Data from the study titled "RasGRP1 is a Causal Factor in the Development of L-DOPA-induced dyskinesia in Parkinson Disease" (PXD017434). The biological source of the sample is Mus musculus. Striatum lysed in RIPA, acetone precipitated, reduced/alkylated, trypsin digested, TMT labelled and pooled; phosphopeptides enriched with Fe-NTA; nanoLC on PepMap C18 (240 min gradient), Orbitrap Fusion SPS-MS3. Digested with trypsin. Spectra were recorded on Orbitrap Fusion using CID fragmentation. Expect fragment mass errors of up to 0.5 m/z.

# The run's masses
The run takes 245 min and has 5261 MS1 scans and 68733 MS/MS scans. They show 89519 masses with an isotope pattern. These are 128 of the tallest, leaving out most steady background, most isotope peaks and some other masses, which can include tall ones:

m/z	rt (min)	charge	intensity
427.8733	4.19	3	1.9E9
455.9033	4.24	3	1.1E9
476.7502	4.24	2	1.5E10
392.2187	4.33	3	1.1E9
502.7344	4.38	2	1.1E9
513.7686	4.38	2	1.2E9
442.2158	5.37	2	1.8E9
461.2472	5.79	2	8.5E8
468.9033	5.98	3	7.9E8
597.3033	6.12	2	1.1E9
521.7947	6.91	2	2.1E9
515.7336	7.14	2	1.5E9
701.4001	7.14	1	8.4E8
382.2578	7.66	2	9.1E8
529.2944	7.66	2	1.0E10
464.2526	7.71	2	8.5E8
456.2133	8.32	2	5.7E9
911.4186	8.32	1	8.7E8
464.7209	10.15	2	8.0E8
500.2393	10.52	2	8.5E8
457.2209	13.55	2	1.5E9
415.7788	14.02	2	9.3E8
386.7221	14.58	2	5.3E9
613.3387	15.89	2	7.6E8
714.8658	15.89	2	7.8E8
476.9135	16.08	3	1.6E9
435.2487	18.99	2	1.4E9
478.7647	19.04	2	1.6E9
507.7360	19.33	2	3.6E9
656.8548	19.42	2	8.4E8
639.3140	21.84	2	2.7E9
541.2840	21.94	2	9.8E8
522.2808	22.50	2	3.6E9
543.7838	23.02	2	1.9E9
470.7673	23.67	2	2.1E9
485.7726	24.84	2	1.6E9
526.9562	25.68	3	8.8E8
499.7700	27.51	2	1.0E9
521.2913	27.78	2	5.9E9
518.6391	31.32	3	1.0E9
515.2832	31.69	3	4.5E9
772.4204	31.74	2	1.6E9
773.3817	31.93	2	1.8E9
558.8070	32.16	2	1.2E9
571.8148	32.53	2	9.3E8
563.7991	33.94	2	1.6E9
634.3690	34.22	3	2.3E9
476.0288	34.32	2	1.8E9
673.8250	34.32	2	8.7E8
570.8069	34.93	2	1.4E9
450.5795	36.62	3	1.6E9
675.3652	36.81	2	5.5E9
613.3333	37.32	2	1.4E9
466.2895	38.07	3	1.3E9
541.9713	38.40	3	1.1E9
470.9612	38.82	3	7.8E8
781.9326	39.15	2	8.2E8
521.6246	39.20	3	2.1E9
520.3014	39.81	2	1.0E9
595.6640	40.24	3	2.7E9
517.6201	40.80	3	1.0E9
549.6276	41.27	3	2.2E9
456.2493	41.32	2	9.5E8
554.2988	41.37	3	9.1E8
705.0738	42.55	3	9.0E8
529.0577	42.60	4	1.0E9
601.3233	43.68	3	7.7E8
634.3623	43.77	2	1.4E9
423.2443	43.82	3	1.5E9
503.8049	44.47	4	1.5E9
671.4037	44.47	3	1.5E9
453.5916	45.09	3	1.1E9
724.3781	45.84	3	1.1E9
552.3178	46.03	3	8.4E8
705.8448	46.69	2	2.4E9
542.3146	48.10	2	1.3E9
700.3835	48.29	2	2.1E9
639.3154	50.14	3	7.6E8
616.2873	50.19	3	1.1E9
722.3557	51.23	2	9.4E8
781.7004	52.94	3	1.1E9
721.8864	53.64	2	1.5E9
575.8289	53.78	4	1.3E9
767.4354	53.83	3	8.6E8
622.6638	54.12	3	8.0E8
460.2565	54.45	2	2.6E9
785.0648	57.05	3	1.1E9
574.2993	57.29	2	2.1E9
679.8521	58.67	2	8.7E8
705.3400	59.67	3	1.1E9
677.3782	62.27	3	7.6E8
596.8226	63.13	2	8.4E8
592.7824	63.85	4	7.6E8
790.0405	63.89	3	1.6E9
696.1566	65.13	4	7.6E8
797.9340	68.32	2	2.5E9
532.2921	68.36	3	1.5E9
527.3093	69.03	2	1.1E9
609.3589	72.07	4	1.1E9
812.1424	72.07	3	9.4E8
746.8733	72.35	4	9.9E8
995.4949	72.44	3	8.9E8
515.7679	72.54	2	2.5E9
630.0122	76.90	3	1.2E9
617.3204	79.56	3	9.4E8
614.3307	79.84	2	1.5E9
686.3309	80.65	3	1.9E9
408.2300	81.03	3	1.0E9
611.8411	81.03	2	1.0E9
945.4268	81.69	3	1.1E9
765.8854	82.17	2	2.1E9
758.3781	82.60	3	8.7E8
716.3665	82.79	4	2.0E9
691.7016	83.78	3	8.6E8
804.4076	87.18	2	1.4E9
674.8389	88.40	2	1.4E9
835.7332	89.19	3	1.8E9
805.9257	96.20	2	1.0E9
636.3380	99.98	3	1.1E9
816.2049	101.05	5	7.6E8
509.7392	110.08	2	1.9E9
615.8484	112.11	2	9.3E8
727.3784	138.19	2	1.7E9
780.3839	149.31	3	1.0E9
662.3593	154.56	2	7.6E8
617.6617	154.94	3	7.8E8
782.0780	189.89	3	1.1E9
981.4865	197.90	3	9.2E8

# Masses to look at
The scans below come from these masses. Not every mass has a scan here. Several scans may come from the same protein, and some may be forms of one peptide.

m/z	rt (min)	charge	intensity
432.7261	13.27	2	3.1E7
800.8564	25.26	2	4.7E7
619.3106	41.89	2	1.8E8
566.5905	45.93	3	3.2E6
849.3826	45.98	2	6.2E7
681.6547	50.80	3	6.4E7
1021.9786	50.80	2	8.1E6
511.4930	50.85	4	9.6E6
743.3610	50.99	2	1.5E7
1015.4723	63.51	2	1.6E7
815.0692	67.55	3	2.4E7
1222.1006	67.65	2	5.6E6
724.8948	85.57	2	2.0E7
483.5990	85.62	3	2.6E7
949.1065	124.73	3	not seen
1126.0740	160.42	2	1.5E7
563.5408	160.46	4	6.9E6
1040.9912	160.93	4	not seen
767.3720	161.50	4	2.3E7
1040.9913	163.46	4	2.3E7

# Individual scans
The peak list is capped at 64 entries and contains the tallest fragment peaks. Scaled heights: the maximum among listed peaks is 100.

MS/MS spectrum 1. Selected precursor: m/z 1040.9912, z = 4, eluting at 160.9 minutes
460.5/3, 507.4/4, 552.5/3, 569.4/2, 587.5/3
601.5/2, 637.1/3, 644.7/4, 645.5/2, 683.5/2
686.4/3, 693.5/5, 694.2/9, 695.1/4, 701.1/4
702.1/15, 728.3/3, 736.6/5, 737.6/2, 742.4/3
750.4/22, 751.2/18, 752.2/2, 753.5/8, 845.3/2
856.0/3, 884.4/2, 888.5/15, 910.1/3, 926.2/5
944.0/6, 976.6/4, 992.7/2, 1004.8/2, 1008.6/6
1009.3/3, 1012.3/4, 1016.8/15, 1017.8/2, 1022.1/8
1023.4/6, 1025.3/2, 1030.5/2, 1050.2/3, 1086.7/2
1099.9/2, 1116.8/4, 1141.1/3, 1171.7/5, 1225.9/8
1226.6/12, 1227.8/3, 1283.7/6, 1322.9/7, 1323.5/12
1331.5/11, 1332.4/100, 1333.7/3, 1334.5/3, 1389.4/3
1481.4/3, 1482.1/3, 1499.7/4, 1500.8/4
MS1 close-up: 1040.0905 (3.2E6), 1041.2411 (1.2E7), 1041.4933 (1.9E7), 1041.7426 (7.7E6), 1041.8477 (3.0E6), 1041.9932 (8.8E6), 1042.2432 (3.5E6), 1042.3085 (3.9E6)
Assignments: 552.5 is b8-98(2+); 569.4 is b3-17; 683.5 is b4-18; 694.2 is b10(2+); 888.5 is y25(3+); 944.0 is y18(2+); 1016.8 is precursor-98(4+); 1225.9 is y23(2+); 1331.5 is y25(2+); 1499.7 is b11; 1500.8 is b11 isotope
Possible peptides:
  [+229.1629]-RLSDS[+79.9663]SFVANLPN[+0.9840]GYMPDLQRPESSSSSPASPATER, probability 0.50
  [+229.1629]-RLSDS[+79.9663]SFVAN[+0.9840]LPNGYMPDLQRPESSSSSPASPATER, probability 0.05

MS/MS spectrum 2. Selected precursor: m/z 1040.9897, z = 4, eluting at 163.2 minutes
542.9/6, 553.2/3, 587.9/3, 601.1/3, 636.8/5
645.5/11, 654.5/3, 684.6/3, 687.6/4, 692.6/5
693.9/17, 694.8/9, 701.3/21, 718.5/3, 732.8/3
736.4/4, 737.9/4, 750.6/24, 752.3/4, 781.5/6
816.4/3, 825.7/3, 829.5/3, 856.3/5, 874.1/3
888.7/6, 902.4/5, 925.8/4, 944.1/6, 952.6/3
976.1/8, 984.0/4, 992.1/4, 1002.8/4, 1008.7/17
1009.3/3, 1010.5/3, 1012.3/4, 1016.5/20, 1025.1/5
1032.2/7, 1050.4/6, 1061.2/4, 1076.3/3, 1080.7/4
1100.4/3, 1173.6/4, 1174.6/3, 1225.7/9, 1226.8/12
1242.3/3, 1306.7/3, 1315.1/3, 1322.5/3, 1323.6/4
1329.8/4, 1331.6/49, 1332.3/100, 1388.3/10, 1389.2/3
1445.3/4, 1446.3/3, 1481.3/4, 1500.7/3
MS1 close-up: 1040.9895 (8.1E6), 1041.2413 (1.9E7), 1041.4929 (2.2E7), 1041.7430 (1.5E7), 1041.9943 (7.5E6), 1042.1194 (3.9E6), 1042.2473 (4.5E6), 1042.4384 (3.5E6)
Assignments: 587.9 is b9-98(2+); 693.9 is b10(2+); 701.3 is b11-98(2+); 750.6 is b11(2+); 781.5 is b4; 944.1 is y18(2+); 1016.5 is precursor-98(4+); 1225.7 is y23(2+); 1226.8 is y35-98(3+); 1331.6 is y25(2+); 1388.3 is y26(2+); 1445.3 is y27(2+)
Possible peptides:
  [+229.1629]-RLS[+79.9663]DSSFVANLPN[+0.9840]GYMPDLQRPESSSSSPASPATER, probability 0.55

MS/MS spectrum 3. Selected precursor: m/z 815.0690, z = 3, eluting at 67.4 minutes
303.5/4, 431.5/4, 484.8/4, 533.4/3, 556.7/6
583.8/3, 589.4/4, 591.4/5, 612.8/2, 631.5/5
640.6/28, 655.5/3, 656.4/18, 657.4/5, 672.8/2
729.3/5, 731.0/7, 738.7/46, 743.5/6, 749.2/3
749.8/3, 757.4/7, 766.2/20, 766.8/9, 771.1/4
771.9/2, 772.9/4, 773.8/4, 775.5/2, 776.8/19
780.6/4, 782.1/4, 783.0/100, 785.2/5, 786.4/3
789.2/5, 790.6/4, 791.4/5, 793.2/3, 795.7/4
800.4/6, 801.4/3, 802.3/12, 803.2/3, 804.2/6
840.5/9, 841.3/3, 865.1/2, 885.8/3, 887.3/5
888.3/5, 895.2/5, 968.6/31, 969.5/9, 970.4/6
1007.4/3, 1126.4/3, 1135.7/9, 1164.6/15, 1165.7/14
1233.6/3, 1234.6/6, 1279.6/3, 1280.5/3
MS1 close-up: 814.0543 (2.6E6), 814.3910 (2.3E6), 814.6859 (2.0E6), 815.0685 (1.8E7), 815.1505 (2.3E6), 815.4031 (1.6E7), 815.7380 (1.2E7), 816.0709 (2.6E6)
Assignments: 591.4 is y11-98(2+); 640.6 is y11(2+) or y12-98(2+); 655.5 is b4; 656.4 is y5; 738.7 is y13(2+); 743.5 is y6; 800.4 is y7; 801.4 is y7 isotope; 802.3 is y14(2+) or b14-98(2+); 840.5 is b6; 968.6 is b7; 969.5 is b7 isotope; 1164.6 is b9; 1165.7 is b9 isotope; 1233.6 is b10-98; 1279.6 is y11; 1280.5 is y11 isotope
Possible peptides:
  [+229.1629]-LSPQGQQPVS[+79.9663]PQSGSPQQQR, probability 0.95

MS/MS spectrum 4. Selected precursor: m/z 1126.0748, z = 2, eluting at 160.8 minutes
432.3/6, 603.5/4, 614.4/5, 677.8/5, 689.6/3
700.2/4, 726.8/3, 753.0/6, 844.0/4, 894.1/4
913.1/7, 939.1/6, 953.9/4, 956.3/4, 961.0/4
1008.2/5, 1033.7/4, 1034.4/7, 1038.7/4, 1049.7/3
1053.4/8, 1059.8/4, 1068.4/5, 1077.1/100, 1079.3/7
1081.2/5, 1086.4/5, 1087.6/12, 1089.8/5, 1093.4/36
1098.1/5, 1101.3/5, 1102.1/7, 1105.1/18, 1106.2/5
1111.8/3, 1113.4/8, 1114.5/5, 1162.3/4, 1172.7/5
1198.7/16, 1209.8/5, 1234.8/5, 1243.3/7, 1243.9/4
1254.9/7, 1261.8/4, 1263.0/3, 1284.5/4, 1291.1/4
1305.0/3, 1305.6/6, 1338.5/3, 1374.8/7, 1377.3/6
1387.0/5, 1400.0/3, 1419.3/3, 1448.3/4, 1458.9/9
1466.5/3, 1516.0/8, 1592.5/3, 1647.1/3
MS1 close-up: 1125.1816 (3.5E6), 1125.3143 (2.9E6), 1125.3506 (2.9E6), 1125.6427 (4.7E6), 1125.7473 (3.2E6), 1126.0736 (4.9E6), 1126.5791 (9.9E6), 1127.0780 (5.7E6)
Assignments: 432.3 is b2; 614.4 is b4-98; 1053.4 is b7; 1077.1 is precursor-98(2+); 1172.7 is b8-18; 1198.7 is y7
Possible peptides:
  [+229.1629]-SDS[+79.9663]LILDHQWELEK[+229.1629], probability 0.60
  [+229.1629]-S[+79.9663]DSLILDHQWELEK[+229.1629], probability 0.30
The peaks do not settle the modification site.

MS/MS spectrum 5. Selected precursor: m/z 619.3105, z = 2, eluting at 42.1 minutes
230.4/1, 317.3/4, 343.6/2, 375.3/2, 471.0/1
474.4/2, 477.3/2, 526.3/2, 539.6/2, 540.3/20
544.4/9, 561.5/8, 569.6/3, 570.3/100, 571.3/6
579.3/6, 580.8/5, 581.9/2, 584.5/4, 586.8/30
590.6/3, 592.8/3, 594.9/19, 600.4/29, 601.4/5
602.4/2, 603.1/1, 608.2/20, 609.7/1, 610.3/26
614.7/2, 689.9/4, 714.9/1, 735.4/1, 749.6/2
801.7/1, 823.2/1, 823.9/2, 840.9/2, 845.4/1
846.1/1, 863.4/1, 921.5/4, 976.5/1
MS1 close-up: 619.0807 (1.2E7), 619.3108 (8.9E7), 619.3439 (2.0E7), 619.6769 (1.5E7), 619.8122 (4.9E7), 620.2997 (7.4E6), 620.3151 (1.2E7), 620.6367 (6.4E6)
Assignments: 317.3 is b1; 540.3 is b4-98; 570.3 is precursor-98(2+); 600.4 is y5; 601.4 is y5 isotope; 610.3 is precursor-18(2+); 921.5 is y8
Possible peptides:
  [+229.1629]-SPGS[+79.9663]PQLSR, probability 0.99

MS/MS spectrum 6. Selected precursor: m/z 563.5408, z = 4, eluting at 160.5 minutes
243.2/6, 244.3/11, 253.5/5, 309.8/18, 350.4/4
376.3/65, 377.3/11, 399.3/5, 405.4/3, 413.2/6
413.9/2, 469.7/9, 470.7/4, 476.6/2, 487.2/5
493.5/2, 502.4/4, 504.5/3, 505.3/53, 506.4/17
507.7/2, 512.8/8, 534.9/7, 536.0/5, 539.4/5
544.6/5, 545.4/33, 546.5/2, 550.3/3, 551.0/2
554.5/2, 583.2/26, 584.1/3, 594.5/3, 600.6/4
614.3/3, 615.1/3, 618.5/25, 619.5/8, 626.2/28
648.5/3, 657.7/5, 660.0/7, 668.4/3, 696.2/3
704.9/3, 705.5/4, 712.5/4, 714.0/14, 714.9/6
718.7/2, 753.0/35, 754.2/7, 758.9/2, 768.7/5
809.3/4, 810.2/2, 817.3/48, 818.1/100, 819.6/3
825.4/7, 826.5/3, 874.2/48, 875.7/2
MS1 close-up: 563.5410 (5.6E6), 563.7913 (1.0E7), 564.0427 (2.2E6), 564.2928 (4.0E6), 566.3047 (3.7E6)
Assignments: 309.8 is y3(2+); 376.3 is y1; 377.3 is y1 isotope; 505.3 is y2; 506.4 is y2 isotope; 614.3 is b4-98; 618.5 is y3; 619.5 is y3 isotope; 714.0 is y9(2+); 753.0 is b10(2+); 768.7 is b11-98(2+); 817.3 is b11(2+); 825.4 is b5; 826.5 is b5 isotope; 874.2 is b12(2+)
Possible peptides:
  [+229.1629]-SDS[+79.9663]LILDHQWELEK[+229.1629], probability 0.60
  [+229.1629]-S[+79.9663]DSLILDHQWELEK[+229.1629], probability 0.35
The peaks do not settle the modification site.

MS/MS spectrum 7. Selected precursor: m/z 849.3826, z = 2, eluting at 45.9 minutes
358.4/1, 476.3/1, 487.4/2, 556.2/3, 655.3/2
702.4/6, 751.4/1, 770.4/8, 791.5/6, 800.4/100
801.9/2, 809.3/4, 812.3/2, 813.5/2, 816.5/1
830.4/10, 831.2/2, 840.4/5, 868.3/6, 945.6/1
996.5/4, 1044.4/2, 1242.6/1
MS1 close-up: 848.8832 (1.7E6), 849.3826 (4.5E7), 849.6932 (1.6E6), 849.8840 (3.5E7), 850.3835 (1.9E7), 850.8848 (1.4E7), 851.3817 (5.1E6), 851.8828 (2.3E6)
Assignments: 476.3 is y4; 487.4 is b2; 556.2 is b3-98; 655.3 is b4-98; 702.4 is y6; 770.4 is b5-98; 800.4 is precursor-98(2+); 830.4 is y7; 831.2 is y7 isotope; 868.3 is b5; 996.5 is b6; 1044.4 is y9; 1242.6 is y11-98
Possible peptides:
  [+229.1629]-QES[+79.9663]VDQPEETAR, probability 0.99

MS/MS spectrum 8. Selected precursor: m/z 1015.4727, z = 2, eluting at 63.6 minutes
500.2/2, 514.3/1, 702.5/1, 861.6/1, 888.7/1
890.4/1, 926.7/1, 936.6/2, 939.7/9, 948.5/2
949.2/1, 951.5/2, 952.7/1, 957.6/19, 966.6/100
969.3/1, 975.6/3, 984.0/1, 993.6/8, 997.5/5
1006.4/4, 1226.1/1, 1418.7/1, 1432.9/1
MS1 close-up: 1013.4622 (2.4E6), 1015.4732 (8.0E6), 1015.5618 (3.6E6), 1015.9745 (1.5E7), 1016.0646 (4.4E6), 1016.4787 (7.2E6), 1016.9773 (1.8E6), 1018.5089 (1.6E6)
Assignments: 500.2 is y4; 514.3 is b3-98; 966.6 is precursor-98(2+); 1006.4 is precursor-18(2+)
Possible peptides:
  [+229.1629]-S[+79.9663]QSLTNSLSTSDTSHR, probability 0.40
  [+229.1629]-SQS[+79.9663]LTNSLSTSDTSHR, probability 0.35
  [+229.1629]-SQSLTNS[+79.9663]LSTSDTSHR, probability 0.05
The peaks do not settle the modification site.

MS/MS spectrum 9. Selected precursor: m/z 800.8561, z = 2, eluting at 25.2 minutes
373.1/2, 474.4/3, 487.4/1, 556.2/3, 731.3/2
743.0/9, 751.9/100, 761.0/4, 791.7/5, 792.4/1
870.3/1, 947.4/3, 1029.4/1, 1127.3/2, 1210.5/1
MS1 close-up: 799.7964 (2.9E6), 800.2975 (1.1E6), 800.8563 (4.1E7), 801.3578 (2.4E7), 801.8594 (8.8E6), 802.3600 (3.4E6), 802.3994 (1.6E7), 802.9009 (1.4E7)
Assignments: 373.1 is y3; 556.2 is b3-98; 731.3 is y6; 751.9 is precursor-98(2+); 791.7 is precursor-18(2+); 870.3 is b5; 947.4 is y8; 1029.4 is b7-98; 1127.3 is b7; 1210.5 is b8-18
Possible peptides:
  [+229.1629]-QES[+79.9663]SEQETPTR, probability 0.95

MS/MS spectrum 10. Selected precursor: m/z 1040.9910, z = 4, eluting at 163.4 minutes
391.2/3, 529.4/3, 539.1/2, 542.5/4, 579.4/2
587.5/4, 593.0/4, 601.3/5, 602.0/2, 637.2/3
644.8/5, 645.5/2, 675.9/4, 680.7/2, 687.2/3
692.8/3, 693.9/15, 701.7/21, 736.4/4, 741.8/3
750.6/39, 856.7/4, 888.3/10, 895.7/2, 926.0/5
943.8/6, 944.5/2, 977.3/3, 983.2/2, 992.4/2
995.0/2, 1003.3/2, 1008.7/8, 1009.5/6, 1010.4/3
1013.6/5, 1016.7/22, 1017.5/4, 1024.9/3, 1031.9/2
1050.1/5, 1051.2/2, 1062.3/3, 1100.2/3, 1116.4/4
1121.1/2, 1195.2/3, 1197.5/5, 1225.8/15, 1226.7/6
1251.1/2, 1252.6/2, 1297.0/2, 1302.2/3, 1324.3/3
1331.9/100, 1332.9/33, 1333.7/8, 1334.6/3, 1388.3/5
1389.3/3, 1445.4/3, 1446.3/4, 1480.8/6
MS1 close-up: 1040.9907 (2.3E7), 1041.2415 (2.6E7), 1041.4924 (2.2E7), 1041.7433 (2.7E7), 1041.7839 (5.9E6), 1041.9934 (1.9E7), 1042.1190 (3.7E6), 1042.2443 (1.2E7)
Assignments: 644.8 is b10-98(2+); 693.9 is b10(2+); 701.7 is b11-98(2+); 750.6 is b11(2+); 888.3 is y25(3+); 983.2 is b16-98(2+); 1016.7 is precursor-98(4+); 1225.8 is y23(2+); 1331.9 is y25(2+); 1388.3 is y26(2+); 1445.4 is y27(2+); 1480.8 is y28(2+)
Possible peptides:
  [+229.1629]-RLSDS[+79.9663]SFVANLPN[+0.9840]GYMPDLQRPESSSSSPASPATER, probability 0.45

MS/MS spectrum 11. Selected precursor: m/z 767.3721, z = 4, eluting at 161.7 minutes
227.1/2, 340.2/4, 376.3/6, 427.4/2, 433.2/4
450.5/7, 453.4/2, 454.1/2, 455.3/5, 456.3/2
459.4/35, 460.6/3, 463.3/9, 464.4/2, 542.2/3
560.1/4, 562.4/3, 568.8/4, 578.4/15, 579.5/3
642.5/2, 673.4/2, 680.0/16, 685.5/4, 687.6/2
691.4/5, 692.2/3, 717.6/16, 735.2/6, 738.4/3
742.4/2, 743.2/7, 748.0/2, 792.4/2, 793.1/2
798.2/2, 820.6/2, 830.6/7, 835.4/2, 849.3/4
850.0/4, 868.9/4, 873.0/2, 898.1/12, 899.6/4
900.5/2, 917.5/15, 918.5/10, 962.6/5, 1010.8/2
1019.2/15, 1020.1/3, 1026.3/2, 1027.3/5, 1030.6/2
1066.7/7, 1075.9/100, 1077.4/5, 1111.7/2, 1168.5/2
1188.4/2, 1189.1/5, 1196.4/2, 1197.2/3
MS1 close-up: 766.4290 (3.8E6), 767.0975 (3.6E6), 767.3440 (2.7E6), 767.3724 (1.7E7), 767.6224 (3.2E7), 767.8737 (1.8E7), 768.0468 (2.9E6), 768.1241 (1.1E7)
Assignments: 376.3 is y1; 459.4 is y6(2+); 463.3 is y2; 464.4 is y2 isotope; 578.4 is y3; 579.5 is y3 isotope; 685.5 is y10(2+); 691.4 is y4; 898.1 is b13(2+); 899.6 is y6-18; 917.5 is y6; 918.5 is y6 isotope; 962.6 is b14(2+); 1019.2 is b15(2+); 1030.6 is y7; 1075.9 is b16(2+); 1196.4 is b19-98(2+)
Possible peptides:
  [+229.1629]-T[+79.9663]PQPC[+57.0215]SRPAS[+79.9663]PEPELLPELDSK[+229.1629], probability 0.75
  [+229.1629]-TPQPC[+57.0215]S[+79.9663]RPAS[+79.9663]PEPELLPELDSK[+229.1629], probability 0.20
The peaks do not settle the modification site.

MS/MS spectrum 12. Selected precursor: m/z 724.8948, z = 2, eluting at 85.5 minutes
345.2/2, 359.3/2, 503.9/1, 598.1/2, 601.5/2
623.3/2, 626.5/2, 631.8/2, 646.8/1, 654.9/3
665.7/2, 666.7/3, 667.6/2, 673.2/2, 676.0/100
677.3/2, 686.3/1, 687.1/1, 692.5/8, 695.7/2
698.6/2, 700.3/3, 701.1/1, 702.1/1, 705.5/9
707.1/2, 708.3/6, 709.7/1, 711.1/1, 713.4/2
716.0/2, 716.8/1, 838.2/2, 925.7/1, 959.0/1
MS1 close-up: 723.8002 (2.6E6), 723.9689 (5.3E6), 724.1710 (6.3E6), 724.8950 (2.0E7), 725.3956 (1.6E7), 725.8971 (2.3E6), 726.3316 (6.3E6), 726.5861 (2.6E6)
Assignments: 626.5 is b4-98; 676.0 is precursor-98(2+); 708.3 is y6-17; 716.0 is precursor-18(2+)
Possible peptides:
  [+229.1629]-DVLS[+79.9663]PLRPSR, probability 0.90

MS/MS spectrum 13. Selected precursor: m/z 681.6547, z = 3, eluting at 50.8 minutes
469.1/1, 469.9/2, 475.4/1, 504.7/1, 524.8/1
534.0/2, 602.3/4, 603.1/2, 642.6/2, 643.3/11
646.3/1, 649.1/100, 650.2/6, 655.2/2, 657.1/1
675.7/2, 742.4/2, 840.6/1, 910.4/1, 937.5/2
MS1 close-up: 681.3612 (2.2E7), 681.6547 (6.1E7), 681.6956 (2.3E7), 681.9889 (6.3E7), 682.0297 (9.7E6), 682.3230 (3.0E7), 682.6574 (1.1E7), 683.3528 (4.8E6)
Assignments: 602.3 is y11(2+); 649.1 is precursor-98(3+)
Possible peptides:
  [+229.1629]-QES[+79.9663]ADHEGPHSLTLGR, probability 0.90

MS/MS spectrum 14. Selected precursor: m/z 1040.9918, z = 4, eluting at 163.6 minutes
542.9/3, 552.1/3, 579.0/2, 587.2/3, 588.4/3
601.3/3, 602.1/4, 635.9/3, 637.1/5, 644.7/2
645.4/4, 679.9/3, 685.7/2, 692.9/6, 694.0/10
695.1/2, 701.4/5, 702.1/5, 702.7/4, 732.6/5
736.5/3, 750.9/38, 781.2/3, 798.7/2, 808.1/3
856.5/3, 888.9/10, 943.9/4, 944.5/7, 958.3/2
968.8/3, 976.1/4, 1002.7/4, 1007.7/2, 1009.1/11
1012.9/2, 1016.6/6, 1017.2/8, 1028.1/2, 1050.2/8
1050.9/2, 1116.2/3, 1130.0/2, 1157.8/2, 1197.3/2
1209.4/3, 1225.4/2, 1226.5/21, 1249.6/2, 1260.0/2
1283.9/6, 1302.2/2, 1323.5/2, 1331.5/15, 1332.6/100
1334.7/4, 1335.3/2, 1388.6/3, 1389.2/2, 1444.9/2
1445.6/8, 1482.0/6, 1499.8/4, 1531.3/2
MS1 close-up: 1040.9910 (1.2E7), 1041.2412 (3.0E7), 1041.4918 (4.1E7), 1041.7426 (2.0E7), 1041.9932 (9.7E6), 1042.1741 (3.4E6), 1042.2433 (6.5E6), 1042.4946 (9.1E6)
Assignments: 694.0 is b10(2+); 701.4 is b11-98(2+); 1050.2 is y20(2+); 1331.5 is y25(2+); 1499.8 is b11; 1531.3 is b26-98(2+)
Possible peptides:
  [+229.1629]-RLS[+79.9663]DSSFVANLPN[+0.9840]GYMPDLQRPESSSSSPASPATER, probability 0.75

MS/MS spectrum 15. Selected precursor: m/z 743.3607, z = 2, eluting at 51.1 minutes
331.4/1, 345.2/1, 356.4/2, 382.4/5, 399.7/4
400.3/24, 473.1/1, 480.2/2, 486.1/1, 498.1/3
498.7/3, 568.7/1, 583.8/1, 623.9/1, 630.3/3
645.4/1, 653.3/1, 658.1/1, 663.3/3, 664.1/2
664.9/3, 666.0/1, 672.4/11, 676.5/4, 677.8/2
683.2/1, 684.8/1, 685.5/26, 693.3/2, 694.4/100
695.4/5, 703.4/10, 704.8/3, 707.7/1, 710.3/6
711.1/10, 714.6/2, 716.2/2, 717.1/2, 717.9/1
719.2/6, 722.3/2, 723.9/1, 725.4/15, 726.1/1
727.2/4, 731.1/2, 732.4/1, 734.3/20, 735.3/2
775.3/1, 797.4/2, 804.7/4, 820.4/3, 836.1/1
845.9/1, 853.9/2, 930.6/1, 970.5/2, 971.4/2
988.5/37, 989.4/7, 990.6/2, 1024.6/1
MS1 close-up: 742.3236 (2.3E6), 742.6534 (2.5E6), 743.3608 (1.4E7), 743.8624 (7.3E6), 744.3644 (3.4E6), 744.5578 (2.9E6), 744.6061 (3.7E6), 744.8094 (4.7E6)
Assignments: 400.3 is b2-98; 498.1 is b2; 630.3 is y6; 694.4 is precursor-98(2+); 734.3 is precursor-18(2+); 970.5 is y10-18; 971.4 is y10-17; 988.5 is y10; 989.4 is y10 isotope
Possible peptides:
  [+229.1629]-TS[+79.9663]PSSSPASLSR, probability 0.40

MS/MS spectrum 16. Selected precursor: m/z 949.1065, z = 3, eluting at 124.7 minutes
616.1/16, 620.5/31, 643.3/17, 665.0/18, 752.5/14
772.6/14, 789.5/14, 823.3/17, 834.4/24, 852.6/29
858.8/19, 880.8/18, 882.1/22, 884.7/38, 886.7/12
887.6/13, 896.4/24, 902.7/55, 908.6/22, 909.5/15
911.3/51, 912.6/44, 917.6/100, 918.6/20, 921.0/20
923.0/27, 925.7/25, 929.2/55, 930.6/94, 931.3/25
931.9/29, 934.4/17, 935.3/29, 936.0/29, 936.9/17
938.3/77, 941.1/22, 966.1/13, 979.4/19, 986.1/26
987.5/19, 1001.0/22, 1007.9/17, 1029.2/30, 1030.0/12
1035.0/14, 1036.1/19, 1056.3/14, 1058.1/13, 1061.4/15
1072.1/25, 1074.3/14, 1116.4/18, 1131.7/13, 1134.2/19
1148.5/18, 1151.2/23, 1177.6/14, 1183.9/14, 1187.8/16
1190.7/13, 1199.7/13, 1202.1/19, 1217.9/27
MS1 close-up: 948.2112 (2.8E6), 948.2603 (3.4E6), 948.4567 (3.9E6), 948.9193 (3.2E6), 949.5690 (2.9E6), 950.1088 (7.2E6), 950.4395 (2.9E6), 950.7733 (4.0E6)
Assignments: -
Possible peptides: unassigned

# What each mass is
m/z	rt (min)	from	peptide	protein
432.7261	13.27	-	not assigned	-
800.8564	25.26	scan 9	[+229.1629]-QES[+79.9663]SEQETPTR	Sptbn4
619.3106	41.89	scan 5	[+229.1629]-SPGS[+79.9663]PQLSR	Syn3
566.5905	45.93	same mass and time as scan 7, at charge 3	[+229.1629]-QES[+79.9663]VDQPEETAR	Sptbn4
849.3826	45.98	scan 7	[+229.1629]-QES[+79.9663]VDQPEETAR	Sptbn4
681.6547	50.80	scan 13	[+229.1629]-QES[+79.9663]ADHEGPHSLTLGR	Sptbn4
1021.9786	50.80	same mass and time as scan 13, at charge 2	[+229.1629]-QES[+79.9663]ADHEGPHSLTLGR	Sptbn4
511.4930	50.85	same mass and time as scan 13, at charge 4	[+229.1629]-QES[+79.9663]ADHEGPHSLTLGR	Sptbn4
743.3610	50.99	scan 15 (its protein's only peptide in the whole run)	[+229.1629]-TS[+79.9663]PSSSPASLSR (only a guess)	Pcyt1a, if the peptide is right (rests on one peptide)
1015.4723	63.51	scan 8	[+229.1629]-S[+79.9663]QSLTNSLSTSDTSHR (only a guess)	Syn3, if the peptide is right
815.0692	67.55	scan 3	[+229.1629]-LSPQGQQPVS[+79.9663]PQSGSPQQQR	Syn3
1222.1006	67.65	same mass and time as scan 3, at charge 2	[+229.1629]-LSPQGQQPVS[+79.9663]PQSGSPQQQR	Syn3
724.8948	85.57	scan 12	[+229.1629]-DVLS[+79.9663]PLRPSR	Kif1a
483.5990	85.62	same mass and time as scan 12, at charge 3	[+229.1629]-DVLS[+79.9663]PLRPSR	Kif1a
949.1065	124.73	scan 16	not assigned	-
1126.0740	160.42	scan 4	[+229.1629]-SDS[+79.9663]LILDHQWELEK[+229.1629] (site uncertain)	Kif1a
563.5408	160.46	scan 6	[+229.1629]-SDS[+79.9663]LILDHQWELEK[+229.1629] (site uncertain)	Kif1a
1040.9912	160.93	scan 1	[+229.1629]-RLSDS[+79.9663]SFVANLPN[+0.9840]GYMPDLQRPESSSSSPASPATER (uncertain)	Syn3, if the peptide is right
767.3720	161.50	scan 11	[+229.1629]-T[+79.9663]PQPC[+57.0215]SRPAS[+79.9663]PEPELLPELDSK[+229.1629] (site uncertain)	Kif1a
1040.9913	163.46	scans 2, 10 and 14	[+229.1629]-RLS[+79.9663]DSSFVANLPN[+0.9840]GYMPDLQRPESSSSSPASPATER (uncertain)	Syn3, if the peptide is right

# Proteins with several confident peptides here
- Scans 3 and 5: 2 peptides of Synapsin-3 (Syn3, Q8JZP2). These scans cover residues 460-488 of its 579 residues. Scans 1, 2, 8, 10 and 14 may belong here too.
- Scans 4, 6, 11 and 12: 3 peptides of Kinesin-like protein KIF1A (Kif1a, P33173). These scans cover residues 1090-1099, 1373-1386 and 1528-1549 of its 1695 residues.
- Scans 7, 9 and 13: 3 peptides of Spectrin beta chain (Sptbn4, Q8VIE5). These scans cover residues 2248-2259, 2266-2281 and 2299-2309 of its 2561 residues.